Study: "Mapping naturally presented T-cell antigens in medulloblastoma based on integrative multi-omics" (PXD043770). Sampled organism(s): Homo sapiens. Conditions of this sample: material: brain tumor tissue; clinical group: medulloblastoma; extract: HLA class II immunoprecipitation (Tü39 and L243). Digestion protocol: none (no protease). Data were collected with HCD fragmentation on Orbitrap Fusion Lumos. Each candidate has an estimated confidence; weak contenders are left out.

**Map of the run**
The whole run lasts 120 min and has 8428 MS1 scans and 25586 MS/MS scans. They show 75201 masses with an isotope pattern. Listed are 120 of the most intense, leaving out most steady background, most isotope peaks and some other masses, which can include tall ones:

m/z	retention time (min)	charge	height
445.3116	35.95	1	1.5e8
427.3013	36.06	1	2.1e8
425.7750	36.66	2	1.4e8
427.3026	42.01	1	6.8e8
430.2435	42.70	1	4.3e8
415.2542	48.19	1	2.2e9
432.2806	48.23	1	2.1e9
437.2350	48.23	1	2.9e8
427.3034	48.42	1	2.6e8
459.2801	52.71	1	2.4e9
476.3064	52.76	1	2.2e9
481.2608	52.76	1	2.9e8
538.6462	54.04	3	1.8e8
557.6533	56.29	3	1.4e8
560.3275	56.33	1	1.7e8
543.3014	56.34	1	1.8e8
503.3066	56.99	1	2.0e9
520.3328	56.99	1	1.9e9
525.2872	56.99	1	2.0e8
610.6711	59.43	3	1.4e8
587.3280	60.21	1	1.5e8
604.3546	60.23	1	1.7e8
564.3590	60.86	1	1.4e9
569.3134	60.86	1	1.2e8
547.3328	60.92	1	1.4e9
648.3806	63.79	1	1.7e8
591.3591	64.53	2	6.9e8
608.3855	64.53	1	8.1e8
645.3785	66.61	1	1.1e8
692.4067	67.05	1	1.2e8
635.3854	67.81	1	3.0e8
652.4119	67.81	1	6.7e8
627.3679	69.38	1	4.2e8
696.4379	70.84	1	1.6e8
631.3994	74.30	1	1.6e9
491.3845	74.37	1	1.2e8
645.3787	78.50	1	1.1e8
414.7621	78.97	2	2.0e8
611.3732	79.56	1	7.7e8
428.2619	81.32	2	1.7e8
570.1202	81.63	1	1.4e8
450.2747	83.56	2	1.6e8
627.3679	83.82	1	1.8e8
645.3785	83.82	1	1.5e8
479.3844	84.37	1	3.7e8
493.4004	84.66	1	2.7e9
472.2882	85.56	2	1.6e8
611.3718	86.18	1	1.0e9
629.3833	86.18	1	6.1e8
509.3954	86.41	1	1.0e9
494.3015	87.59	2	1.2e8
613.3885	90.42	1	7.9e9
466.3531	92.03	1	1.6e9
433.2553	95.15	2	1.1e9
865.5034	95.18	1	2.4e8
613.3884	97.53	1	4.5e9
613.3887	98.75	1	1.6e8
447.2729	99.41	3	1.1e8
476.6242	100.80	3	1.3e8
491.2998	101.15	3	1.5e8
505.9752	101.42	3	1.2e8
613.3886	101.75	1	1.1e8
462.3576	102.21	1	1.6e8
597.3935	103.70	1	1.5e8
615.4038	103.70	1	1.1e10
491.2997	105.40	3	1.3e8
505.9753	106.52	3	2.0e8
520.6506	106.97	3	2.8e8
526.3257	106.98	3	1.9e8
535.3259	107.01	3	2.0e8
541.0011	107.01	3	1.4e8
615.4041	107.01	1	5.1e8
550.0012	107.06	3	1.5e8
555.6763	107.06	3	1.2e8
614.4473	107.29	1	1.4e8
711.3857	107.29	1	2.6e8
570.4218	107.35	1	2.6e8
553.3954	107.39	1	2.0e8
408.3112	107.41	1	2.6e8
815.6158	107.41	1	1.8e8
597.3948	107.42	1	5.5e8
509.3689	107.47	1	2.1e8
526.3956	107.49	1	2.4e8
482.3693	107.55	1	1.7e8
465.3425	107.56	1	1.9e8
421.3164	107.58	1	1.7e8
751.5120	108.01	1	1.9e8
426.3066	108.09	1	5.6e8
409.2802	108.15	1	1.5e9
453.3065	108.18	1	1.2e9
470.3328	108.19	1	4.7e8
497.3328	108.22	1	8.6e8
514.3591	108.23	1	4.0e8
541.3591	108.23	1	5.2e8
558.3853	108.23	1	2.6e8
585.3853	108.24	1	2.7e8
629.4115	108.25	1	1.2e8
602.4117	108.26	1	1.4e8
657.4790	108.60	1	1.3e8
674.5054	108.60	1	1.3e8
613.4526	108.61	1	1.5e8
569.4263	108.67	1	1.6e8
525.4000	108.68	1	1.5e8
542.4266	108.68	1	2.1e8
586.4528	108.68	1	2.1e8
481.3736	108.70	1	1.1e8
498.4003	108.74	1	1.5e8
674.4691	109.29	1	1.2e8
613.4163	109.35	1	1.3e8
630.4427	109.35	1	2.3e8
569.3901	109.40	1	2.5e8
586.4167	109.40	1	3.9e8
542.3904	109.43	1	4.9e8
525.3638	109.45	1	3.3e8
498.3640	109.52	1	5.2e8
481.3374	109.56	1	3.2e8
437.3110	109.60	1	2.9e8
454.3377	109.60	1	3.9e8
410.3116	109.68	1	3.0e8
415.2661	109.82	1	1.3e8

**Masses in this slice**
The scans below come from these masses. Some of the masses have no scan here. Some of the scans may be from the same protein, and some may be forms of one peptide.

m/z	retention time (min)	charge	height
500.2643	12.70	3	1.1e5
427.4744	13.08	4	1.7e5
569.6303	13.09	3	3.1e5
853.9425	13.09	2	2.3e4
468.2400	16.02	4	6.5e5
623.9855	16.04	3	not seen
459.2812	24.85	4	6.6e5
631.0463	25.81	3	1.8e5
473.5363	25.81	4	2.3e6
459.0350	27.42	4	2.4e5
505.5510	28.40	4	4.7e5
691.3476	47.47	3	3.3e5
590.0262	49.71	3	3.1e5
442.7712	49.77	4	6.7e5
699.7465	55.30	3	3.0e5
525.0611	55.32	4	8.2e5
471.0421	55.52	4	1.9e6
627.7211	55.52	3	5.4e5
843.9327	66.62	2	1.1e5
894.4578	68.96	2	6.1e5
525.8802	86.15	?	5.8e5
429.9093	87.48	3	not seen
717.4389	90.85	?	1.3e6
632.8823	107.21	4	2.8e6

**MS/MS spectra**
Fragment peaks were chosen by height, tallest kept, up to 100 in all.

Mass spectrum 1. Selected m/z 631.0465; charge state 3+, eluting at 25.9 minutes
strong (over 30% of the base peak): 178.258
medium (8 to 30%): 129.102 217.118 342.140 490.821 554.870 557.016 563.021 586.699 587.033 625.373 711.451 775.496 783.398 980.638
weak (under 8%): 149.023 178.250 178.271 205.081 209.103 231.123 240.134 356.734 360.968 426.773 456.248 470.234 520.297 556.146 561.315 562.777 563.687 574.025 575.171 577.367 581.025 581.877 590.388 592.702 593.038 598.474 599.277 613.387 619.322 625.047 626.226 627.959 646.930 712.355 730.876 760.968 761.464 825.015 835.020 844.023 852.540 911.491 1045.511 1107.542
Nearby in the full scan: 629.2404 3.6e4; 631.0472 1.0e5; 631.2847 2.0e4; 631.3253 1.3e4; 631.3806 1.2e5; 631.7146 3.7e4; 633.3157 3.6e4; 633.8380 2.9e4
Proposed peptide: GGQKVRLLKKALEKHAD
Reliability: secure, 99%
Protein: Procollagen-lysine,2-oxoglutarate 5-dioxygenase 1 (PLOD1, Q02809)
Marked peaks:
205.081	y2
342.140	y3
470.234	y4
599.277	y5
712.355	y6
783.398	y7
911.491	y8
456.248	y8(2+)
520.297	y9(2+)
760.968	y13(2+)
825.015	y14(2+)
852.540	b8
426.773	b8(2+)
980.638	b9
490.821	b9(2+)
554.870	b10(2+)
590.388	b11(2+)
646.930	b12(2+)
711.451	b13(2+)
775.496	b14(2+)
844.023	b15(2+)
581.877	b11-NH3(2+)
835.020	b15-H2O(2+)
625.047	p-H2O(3+)
625.373	p-NH3(3+)
761.464	y13(2+) 13C

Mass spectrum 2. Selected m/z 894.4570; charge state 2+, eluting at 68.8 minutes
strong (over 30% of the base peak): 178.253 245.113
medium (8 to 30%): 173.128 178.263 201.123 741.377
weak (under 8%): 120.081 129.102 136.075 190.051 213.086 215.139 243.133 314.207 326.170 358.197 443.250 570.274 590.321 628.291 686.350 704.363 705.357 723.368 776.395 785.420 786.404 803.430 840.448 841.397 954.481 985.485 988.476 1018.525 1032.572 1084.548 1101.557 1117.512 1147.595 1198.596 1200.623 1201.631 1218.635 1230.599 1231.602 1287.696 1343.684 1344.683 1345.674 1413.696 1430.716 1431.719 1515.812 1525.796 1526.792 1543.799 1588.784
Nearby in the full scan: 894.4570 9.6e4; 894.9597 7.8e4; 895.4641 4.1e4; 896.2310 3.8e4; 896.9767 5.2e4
Proposed peptide: TVLEFNVKTDAPDLPE
Reliability: secure, 99%
Protein: Complement C5 (C5, P01031)
Marked peaks:
245.113	y2
358.197	y3
570.274	y5
985.485	y9
1084.548	y10
1198.596	y11
1345.674	y12
201.123	b2
314.207	b3
443.250	b4
590.321	b5
704.363	b6
803.430	b7
1032.572	b9
1147.595	b10
1218.635	b11
1430.716	b13
1543.799	b14
686.350	b6-H2O
785.420	b7-H2O
786.404	b7-NH3
1200.623	b11-H2O
1413.696	b13-NH3
1525.796	b14-H2O
173.128	a2
1515.812	a14
213.086	PD internal
215.139	LE-CO internal
243.133	LE internal
326.170	PDL internal
120.081	immonium F
1201.631	b11-H2O 13C
1431.719	b13 13C

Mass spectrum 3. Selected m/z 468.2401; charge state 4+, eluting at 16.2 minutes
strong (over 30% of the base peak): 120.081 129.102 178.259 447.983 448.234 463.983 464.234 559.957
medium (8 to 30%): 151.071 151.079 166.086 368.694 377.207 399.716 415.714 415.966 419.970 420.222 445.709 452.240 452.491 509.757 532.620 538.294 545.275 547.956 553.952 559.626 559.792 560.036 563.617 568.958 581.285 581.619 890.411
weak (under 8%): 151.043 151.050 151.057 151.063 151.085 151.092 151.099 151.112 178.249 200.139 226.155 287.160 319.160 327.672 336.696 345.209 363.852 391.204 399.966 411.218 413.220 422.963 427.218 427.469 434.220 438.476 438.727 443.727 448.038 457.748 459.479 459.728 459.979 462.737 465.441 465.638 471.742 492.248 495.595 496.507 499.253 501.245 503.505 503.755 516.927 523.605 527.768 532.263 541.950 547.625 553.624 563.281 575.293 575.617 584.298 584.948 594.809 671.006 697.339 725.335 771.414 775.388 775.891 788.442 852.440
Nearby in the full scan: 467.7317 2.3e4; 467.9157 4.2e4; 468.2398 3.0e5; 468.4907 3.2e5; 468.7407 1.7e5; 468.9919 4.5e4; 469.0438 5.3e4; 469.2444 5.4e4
Proposed peptide: KSRM(+15.99)YVAKGSARESHF
Reliability: probable, 90%
Protein: Thrombospondin-2 (THBS2, P35442)
Marked peaks:
166.086	y1
890.411	y8
445.709	y8(2+)
509.757	y9(2+)
545.275	y10(2+)
363.852	y10(3+)
594.809	y11(2+)
581.285	y15(3+)
391.204	b6(2+)
852.440	b7
568.958	b15(3+)
501.245	y9-NH3(2+)
788.442	b7-CH4SO
775.891	b14-NH3(2+)
452.240	p-CH4SO(4+)
463.983	p-NH3(4+)
120.081	immonium F
452.491	p-CH4SO(4+) 13C
464.234	p-NH3(4+) 13C
581.619	y15(3+) 13C

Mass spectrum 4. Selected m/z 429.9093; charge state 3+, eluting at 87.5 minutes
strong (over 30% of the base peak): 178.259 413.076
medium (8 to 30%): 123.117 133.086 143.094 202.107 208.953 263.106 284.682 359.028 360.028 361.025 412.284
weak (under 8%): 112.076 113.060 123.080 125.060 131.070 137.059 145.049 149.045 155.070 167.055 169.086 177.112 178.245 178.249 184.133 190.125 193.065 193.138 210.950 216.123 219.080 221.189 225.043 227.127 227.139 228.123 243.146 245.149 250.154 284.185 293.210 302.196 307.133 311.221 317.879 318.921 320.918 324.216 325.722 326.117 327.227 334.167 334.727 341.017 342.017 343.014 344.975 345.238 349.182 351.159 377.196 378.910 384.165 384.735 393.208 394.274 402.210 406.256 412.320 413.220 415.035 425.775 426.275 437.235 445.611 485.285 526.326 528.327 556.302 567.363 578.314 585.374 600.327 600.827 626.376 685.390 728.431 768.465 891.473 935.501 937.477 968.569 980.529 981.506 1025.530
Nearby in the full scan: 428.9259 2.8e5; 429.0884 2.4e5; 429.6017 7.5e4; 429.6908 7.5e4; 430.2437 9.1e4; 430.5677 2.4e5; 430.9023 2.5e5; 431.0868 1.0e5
Proposed peptide: not identified

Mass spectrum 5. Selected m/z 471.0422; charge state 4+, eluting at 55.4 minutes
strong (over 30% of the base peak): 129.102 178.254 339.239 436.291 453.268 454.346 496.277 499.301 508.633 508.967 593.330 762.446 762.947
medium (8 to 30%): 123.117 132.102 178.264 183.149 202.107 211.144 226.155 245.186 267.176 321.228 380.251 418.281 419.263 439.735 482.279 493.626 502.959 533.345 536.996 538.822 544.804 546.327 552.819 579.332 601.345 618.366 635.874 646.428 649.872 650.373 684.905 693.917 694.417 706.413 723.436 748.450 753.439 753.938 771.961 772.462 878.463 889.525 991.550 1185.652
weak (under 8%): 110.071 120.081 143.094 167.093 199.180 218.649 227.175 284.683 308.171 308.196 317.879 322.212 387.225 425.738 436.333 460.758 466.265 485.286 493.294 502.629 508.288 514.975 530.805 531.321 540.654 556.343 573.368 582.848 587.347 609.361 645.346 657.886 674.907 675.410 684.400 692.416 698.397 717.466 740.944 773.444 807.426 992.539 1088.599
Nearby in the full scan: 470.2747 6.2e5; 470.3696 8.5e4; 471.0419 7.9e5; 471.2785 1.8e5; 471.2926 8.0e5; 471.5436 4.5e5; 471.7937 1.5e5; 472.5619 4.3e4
Proposed peptide: KPLPPLAFKHTVGHIIL
Reliability: secure, 99%
Protein: Tyrosine-protein kinase Mer (MERTK, Q12866)
Marked peaks:
132.102	y1
245.186	y2
889.525	y8
582.848	y10(2+)
618.366	y11(2+)
674.907	y12(2+)
723.436	y13(2+)
771.961	y14(2+)
514.975	y14(3+)
226.155	b2
339.239	b3
436.291	b4
218.649	b4(2+)
533.345	b5
267.176	b5(2+)
646.428	b6
717.466	b7
693.917	b13(2+)
762.446	b14(2+)
508.633	b14(3+)
546.327	b15(3+)
227.175	y2-H2O
609.361	y11-H2O(2+)
321.228	b3-H2O
322.212	b3-NH3
418.281	b4-H2O
419.263	b4-NH3
556.343	b10-H2O(2+)
684.905	b13-H2O(2+)
753.439	b14-H2O(2+)
753.938	b14-NH3(2+)
183.149	PL-CO internal
211.144	PL internal
308.171	GHI internal
308.196	PLP internal
110.071	immonium H
120.081	immonium F
508.967	b14(3+) 13C
675.410	y12(2+) 13C
694.417	b13(2+) 13C
762.947	b14(2+) 13C
772.462	y14(2+) 13C

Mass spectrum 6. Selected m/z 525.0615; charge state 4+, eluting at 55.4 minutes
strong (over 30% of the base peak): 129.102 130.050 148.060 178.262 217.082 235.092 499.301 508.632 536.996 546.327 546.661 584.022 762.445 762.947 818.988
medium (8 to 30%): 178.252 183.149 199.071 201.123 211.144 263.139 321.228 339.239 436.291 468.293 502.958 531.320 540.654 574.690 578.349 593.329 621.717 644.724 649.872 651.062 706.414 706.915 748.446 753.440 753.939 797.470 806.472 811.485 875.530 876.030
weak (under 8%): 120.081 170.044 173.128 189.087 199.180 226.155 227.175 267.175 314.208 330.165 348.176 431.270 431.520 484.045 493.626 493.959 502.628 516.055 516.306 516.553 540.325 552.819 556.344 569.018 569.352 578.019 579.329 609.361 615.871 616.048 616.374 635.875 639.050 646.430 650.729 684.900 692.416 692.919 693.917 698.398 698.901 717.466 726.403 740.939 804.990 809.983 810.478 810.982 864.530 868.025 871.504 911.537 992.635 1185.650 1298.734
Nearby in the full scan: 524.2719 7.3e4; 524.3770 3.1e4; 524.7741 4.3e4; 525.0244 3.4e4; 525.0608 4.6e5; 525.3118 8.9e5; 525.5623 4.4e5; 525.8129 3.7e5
Against scan 5, the neutral mass is about 216.08 Da heavier. Recurring here: scan 5's b4, b5(2+), b6, b7, b13(2+), b14(2+), b14(3+) and b15(3+). Moved by the same mass, divided by the ion's charge: that scan's y1 to 348.176 (y3 here), y11(2+) to 726.403 (y13(2+) here).
Proposed peptide: KPLPPLAFKHTVGHIILSE
Reliability: secure, 99%
Protein: Tyrosine-protein kinase Mer (MERTK, Q12866)
Marked peaks:
148.060	y1
235.092	y2
348.176	y3
726.403	y13(2+)
226.155	b2
339.239	b3
436.291	b4
267.175	b5(2+)
646.430	b6
717.466	b7
864.530	b8
992.635	b9
615.871	b11(2+)
693.917	b13(2+)
762.445	b14(2+)
508.632	b14(3+)
818.988	b15(2+)
546.327	b15(3+)
875.530	b16(2+)
584.022	b16(3+)
621.717	b17(3+)
650.729	b18(3+)
130.050	y1-H2O
217.082	y2-H2O
330.165	y3-H2O
321.228	b3-H2O
753.440	b14-H2O(2+)
753.939	b14-NH3(2+)
809.983	b15-H2O(2+)
810.478	b15-NH3(2+)
173.128	TV-CO internal
183.149	PL-CO internal
199.180	II-CO internal
201.123	TV internal
211.144	PL internal
227.175	II internal
314.208	ILS internal
120.081	immonium F
546.661	b15(3+) 13C
616.374	b11(2+) 13C
651.062	b18(3+) 13C
762.947	b14(2+) 13C
810.982	b15-NH3(2+) 13C
811.485	b15-NH3(2+) 13C2
876.030	b16(2+) 13C

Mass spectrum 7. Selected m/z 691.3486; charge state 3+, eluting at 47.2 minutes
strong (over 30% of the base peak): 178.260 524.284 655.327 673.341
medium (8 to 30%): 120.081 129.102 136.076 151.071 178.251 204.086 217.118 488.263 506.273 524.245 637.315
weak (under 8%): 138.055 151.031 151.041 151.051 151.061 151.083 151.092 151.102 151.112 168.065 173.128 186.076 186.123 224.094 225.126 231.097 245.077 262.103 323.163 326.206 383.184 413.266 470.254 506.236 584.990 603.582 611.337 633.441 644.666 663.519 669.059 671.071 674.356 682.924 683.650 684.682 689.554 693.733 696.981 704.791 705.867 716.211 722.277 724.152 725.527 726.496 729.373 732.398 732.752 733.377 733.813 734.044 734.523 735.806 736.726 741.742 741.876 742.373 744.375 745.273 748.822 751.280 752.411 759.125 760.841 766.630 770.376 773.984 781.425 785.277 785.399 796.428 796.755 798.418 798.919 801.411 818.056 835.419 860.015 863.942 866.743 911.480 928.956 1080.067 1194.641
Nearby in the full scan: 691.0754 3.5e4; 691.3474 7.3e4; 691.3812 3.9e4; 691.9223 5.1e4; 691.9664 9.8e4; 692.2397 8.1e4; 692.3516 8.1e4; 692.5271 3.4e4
Proposed peptide: not identified

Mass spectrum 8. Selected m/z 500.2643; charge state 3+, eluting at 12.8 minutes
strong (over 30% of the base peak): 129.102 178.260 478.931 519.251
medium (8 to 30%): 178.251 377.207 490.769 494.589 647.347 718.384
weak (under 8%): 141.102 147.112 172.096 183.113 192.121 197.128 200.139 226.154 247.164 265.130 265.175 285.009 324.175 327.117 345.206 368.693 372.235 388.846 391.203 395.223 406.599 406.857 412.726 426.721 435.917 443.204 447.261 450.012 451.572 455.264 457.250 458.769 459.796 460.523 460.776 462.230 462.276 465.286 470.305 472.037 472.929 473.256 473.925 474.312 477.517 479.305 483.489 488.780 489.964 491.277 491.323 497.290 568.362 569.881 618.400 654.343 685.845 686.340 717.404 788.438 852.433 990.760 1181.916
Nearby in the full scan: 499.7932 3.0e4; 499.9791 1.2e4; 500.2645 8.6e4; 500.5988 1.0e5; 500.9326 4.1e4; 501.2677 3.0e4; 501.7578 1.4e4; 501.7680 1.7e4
Compared with scan 3, this peptide measures about 371.16 Da lighter. Shared peaks include scan 3's b6(2+) and b7. Moved by the same mass, divided by the ion's charge: that scan's y8 to 519.251 (y5 here), y9(2+) to 324.175 (y6(2+) here).
Proposed peptide: KSRM(+15.99)YVAKGSARE
Reliability: secure, 99%
Protein: Thrombospondin-2 (THBS2, P35442)
Marked peaks:
462.230	y4
519.251	y5
647.347	y6
324.175	y6(2+)
718.384	y7
685.845	y12(2+)
372.235	b3
391.203	b6(2+)
852.433	b7
426.721	b7(2+)
490.769	b8(2+)
717.404	b6-CH4SO
788.438	b7-CH4SO
478.931	p-CH4SO(3+)
494.589	p-NH3(3+)

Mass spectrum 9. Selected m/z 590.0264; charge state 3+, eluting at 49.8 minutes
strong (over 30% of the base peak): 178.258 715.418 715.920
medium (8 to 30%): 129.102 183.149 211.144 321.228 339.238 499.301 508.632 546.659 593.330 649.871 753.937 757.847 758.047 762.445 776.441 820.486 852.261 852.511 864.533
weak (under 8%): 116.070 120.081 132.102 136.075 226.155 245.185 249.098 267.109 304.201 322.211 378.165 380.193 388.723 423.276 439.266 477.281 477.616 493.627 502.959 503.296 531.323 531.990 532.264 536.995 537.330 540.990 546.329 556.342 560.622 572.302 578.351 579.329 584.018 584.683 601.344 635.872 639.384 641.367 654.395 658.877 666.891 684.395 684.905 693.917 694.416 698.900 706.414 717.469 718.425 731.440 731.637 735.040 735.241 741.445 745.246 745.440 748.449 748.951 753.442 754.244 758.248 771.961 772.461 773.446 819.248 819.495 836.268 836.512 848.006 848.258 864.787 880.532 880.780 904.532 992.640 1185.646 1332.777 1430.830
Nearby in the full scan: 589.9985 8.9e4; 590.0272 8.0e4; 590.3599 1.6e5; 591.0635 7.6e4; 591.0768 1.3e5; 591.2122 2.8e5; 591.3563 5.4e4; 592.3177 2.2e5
Against scan 5, the neutral mass is about 113.08 Da lighter. The peaks in common include that scan's b2, b3, b7, b13(2+), b14(2+), y1 and y2. Moved by the same mass, divided by the ion's charge: that scan's y8 to 776.441 (y7 here), y13(2+) to 666.891 (y12(2+) here), y14(2+) to 715.418 (y13(2+) here), y14(3+) to 477.281 (y13(3+) here).
Proposed peptide: KPLPPLAFKHTVGHII
Reliability: secure, 99%
Protein: Tyrosine-protein kinase Mer (MERTK, Q12866)
Marked peaks:
132.102	y1
245.185	y2
439.266	y4
639.384	y6
776.441	y7
388.723	y7(2+)
904.532	y8
1332.777	y12
666.891	y12(2+)
715.418	y13(2+)
477.281	y13(3+)
771.961	y14(2+)
820.486	y15(2+)
226.155	b2
339.238	b3
717.469	b7
864.533	b8
693.917	b13(2+)
762.445	b14(2+)
706.414	y13-H2O(2+)
321.228	b3-H2O
322.211	b3-NH3
556.342	b10-H2O(2+)
684.905	b13-H2O(2+)
753.442	b14-H2O(2+)
753.937	b14-NH3(2+)
584.018	p-H2O(3+)
654.395	PPLAFK internal
120.081	immonium F
477.616	y13(3+) 13C
694.416	b13(2+) 13C
715.920	y13(2+) 13C
772.461	y14(2+) 13C

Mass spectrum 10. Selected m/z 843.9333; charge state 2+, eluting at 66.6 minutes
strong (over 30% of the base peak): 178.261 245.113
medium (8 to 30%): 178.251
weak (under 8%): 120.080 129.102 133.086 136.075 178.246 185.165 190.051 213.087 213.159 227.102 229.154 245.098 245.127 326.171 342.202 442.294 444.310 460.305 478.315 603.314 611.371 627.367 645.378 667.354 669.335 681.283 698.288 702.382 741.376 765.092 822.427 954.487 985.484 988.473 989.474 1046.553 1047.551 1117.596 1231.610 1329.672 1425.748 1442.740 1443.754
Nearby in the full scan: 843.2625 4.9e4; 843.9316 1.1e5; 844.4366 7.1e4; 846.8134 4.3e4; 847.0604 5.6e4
Against scan 2, this peptide measures about 101.05 Da lighter. Recurring here: scan 2's y2 and y9. Shifted by that mass: that scan's b3 to 213.159 (b2 here), b4 to 342.202 (b3 here), b6 to 603.314 (b5 here), b7 to 702.382 (b6 here), b10 to 1046.553 (b9 here).
Proposed peptide: VLEFNVKTDAPDLPE
Reliability: secure, 99%
Protein: Complement C5 (C5, P01031)
Marked peaks:
245.113	y2
985.484	y9
213.159	b2
342.202	b3
603.314	b5
702.382	b6
1046.553	b9
1117.596	b10
1329.672	b12
1442.740	b13
227.102	y2-H2O
185.165	a2
326.171	PDL internal
120.080	immonium F
1047.551	b9 13C
1443.754	b13 13C

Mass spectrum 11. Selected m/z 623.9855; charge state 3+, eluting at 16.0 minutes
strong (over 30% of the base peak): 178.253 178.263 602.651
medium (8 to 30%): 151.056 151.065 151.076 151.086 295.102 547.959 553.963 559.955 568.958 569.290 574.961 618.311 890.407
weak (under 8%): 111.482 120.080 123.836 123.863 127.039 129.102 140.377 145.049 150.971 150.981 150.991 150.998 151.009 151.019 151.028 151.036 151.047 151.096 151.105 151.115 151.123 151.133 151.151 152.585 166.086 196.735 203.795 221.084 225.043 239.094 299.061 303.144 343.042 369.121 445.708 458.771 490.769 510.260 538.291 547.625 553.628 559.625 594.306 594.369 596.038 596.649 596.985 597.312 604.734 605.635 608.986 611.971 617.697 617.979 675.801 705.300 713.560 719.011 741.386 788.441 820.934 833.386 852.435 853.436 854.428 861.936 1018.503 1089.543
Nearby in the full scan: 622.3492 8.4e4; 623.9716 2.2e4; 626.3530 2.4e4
Same neutral mass as scan 3, in a different charge state and at about the same time. Recurring here: scan 3's b7, y1, y8 and y8(2+).
Proposed peptide: KSRM(+15.99)YVAKGSARESHF
Reliability: probable, 90%
Protein: Thrombospondin-2 (THBS2, P35442)
Marked peaks:
166.086	y1
303.144	y2
833.386	y7
890.407	y8
445.708	y8(2+)
1018.503	y9
1089.543	y10
852.435	b7
490.769	b8(2+)
788.441	b7-CH4SO
602.651	p-CH4SO(3+)
617.979	p-H2O(3+)
618.311	p-NH3(3+)
120.080	immonium F

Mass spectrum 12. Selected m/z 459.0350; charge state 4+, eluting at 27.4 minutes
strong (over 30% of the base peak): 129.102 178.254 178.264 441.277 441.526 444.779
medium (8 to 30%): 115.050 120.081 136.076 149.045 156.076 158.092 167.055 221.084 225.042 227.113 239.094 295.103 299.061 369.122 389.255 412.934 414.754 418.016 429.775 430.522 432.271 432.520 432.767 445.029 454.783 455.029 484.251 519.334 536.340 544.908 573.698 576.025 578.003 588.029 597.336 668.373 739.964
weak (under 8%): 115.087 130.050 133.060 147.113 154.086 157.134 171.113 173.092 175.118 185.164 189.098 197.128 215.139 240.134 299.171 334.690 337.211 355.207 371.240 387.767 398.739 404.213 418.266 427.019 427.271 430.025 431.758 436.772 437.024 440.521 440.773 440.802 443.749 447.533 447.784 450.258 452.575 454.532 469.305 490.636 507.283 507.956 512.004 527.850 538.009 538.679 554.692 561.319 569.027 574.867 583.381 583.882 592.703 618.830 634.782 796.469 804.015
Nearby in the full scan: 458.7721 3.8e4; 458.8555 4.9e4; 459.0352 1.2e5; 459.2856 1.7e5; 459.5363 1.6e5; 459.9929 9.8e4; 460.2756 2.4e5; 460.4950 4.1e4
Proposed peptide: GGGQKVRLLKKALEKHA
Reliability: secure, 99%
Protein: Procollagen-lysine,2-oxoglutarate 5-dioxygenase 1 (PLOD1, Q02809)
Marked peaks:
227.113	y2
355.207	y3
484.251	y4
597.336	y5
299.171	y5(2+)
668.373	y6
334.690	y6(2+)
469.305	y12(3+)
512.004	y13(3+)
554.692	y14(3+)
573.698	y15(3+)
430.522	y15(4+)
592.703	y16(3+)
444.779	y16(4+)
115.050	b2
796.469	b8
398.739	b8(2+)
519.334	b10(2+)
583.381	b11(2+)
389.255	b11(3+)
412.934	b12(3+)
739.964	b14(2+)
804.015	b15(2+)
536.340	b15(3+)
574.867	b11-NH3(2+)
454.532	p-H2O(4+)
454.783	p-NH3(4+)
445.029	y16(4+) 13C
583.882	b11(2+) 13C

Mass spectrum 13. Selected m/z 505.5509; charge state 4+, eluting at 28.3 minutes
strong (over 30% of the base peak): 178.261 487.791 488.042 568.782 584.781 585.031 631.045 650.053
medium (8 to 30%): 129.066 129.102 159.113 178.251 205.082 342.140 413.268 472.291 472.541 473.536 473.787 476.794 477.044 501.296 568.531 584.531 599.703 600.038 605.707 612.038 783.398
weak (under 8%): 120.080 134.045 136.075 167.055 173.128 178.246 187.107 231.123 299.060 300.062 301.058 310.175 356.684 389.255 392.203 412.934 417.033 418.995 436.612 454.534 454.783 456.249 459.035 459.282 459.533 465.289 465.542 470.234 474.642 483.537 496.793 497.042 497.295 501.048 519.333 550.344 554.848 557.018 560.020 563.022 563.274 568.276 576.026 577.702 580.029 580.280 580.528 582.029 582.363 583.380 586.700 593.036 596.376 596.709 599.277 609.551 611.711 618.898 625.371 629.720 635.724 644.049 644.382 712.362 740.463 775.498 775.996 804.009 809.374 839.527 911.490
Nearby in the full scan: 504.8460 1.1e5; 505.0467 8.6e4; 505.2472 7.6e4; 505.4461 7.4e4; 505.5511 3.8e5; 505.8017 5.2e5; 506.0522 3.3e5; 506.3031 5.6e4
Relative to scan 1, this peptide measures about 128.06 Da heavier. Shared peaks include scan 1's y2, y3, y4, y5, y6, y7, y8 and y8(2+). Shifted by that mass, divided by the ion's charge: scan 1's b9(2+) to 554.848 (b11(2+) here), b10(2+) to 618.898 (b12(2+) here), b14(2+) to 839.527 (b16(2+) here).
Proposed peptide: AGGGQKVRLLKKALEKHAD
Reliability: secure, 99%
Protein: Procollagen-lysine,2-oxoglutarate 5-dioxygenase 1 (PLOD1, Q02809)
Marked peaks:
134.045	y1
205.082	y2
342.140	y3
470.234	y4
599.277	y5
712.362	y6
356.684	y6(2+)
783.398	y7
392.203	y7(2+)
911.490	y8
456.249	y8(2+)
550.344	y14(3+)
593.036	y15(3+)
612.038	y16(3+)
459.282	y16(4+)
631.045	y17(3+)
473.536	y17(4+)
650.053	y18(3+)
487.791	y18(4+)
129.066	b2
554.848	b11(2+)
618.898	b12(2+)
412.934	b12(3+)
436.612	b13(3+)
839.527	b16(2+)
560.020	b16(3+)
605.707	b17(3+)
501.048	p-H2O(4+)
501.296	p-NH3(4+)
413.268	b12(3+) 13C
459.533	y16(4+) 13C
473.787	y17(4+) 13C
488.042	y18(4+) 13C

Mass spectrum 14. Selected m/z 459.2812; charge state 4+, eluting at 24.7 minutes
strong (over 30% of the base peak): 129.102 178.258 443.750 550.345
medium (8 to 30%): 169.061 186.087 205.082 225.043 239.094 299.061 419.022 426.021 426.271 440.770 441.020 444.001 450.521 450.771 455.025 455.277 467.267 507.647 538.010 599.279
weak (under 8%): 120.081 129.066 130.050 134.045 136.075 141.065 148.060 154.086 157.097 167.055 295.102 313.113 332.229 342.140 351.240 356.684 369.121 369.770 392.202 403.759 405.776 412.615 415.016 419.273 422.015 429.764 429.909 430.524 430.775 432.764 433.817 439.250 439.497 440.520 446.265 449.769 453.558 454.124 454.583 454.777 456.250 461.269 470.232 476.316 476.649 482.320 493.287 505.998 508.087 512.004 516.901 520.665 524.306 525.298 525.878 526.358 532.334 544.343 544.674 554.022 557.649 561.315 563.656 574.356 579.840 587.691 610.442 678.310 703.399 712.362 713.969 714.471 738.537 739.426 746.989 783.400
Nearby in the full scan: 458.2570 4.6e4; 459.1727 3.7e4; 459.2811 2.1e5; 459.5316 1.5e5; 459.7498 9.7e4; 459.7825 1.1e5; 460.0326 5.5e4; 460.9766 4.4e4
Against scan 1, this peptide measures about 57.02 Da lighter. The peaks in common include scan 1's y2, y3, y4, y5, y6, y7 and y8(2+). Shifted by that mass, divided by the ion's charge: that scan's b10(2+) to 526.358 (b9(2+) here), b14(2+) to 746.989 (b13(2+) here).
Proposed peptide: GQKVRLLKKALEKHAD
Reliability: secure, 99%
Protein: Procollagen-lysine,2-oxoglutarate 5-dioxygenase 1 (PLOD1, Q02809)
Marked peaks:
134.045	y1
205.082	y2
342.140	y3
470.232	y4
599.279	y5
712.362	y6
356.684	y6(2+)
783.400	y7
392.202	y7(2+)
456.250	y8(2+)
507.647	y13(3+)
550.345	y14(3+)
186.087	b2
526.358	b9(2+)
351.240	b9(3+)
412.615	b11(3+)
746.989	b13(2+)
169.061	b2-NH3
454.777	p-H2O(4+)
455.025	p-NH3(4+)
455.277	p-NH3(4+) 13C
Looks chimeric with: SPSPKRATKKEPAVLELEGKK, charge 5, m/z 459.47; its peaks: y3 332.229, y4 461.269, y5 574.356, y6 703.399

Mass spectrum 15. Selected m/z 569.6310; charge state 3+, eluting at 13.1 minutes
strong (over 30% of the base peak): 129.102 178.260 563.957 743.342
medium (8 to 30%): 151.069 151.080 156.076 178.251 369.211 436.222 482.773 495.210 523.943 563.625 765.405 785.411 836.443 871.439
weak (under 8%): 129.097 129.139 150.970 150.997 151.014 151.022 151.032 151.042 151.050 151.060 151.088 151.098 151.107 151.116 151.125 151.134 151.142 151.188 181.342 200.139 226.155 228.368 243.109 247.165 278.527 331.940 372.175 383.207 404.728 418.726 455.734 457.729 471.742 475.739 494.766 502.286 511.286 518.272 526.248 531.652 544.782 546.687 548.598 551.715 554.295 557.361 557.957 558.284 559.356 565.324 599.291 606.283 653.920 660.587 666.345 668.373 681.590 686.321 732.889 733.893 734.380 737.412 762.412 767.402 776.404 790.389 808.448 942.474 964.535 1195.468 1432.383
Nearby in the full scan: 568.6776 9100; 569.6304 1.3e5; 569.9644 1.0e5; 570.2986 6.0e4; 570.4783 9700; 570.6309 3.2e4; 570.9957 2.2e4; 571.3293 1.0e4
Proposed peptide: KSRMYVAKGSARESH
Reliability: secure, 99%
Protein: Thrombospondin-2 (THBS2, P35442)
Marked peaks:
156.076	y1
243.109	y2
599.291	y5
686.321	y6
743.342	y7
372.175	y7(2+)
871.439	y8
436.222	y8(2+)
942.474	y9
471.742	y9(2+)
666.345	b5
765.405	b6
383.207	b6(2+)
836.443	b7
418.726	b7(2+)
964.535	b8
482.773	b8(2+)
511.286	b9(2+)
668.373	b12(2+)
732.889	b13(2+)
776.404	b14(2+)
767.402	b14-H2O(2+)
737.412	a6
808.448	a7
563.625	p-H2O(3+)
563.957	p-NH3(3+)
200.139	AK internal

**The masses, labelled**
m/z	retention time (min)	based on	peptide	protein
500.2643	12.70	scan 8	KSRM(+15.99)YVAKGSARE	THBS2
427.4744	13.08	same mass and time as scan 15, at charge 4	KSRMYVAKGSARESH	THBS2
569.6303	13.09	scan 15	KSRMYVAKGSARESH	THBS2
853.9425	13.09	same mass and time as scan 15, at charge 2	KSRMYVAKGSARESH	THBS2
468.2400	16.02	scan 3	KSRM(+15.99)YVAKGSARESHF	THBS2
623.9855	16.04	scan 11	KSRM(+15.99)YVAKGSARESHF	THBS2
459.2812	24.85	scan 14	GQKVRLLKKALEKHAD	PLOD1
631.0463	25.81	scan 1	GGQKVRLLKKALEKHAD	PLOD1
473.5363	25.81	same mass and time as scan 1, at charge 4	GGQKVRLLKKALEKHAD	PLOD1
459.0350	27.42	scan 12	GGGQKVRLLKKALEKHA	PLOD1
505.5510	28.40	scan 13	AGGGQKVRLLKKALEKHAD	PLOD1
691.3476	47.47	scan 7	no label	-
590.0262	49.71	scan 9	KPLPPLAFKHTVGHII	MERTK
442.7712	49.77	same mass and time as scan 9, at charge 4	KPLPPLAFKHTVGHII	MERTK
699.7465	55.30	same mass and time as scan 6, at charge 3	KPLPPLAFKHTVGHIILSE	MERTK
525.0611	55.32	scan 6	KPLPPLAFKHTVGHIILSE	MERTK
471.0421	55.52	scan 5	KPLPPLAFKHTVGHIIL	MERTK
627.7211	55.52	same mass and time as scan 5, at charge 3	KPLPPLAFKHTVGHIIL	MERTK
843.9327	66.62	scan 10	VLEFNVKTDAPDLPE	C5
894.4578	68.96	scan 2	TVLEFNVKTDAPDLPE	C5
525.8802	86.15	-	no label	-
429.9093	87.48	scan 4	no label	-
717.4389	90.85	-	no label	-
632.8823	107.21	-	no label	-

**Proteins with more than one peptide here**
- Scans 1, 12, 13 and 14: 4 peptides of Procollagen-lysine,2-oxoglutarate 5-dioxygenase 1 (PLOD1, Q02809). These scans cover residues 72-90 of its 727 residues.
- Scans 2 and 10: 2 peptides of Complement C5 (C5, P01031). These scans cover residues 429-444 of its 1676 residues.
- Scans 3, 8, 11 and 15: 3 peptides of Thrombospondin-2 (THBS2, P35442). These scans cover residues 187-202 of its 1172 residues.
- Scans 5, 6 and 9: 3 peptides of Tyrosine-protein kinase Mer (MERTK, Q12866). These scans cover residues 89-107 of its 999 residues.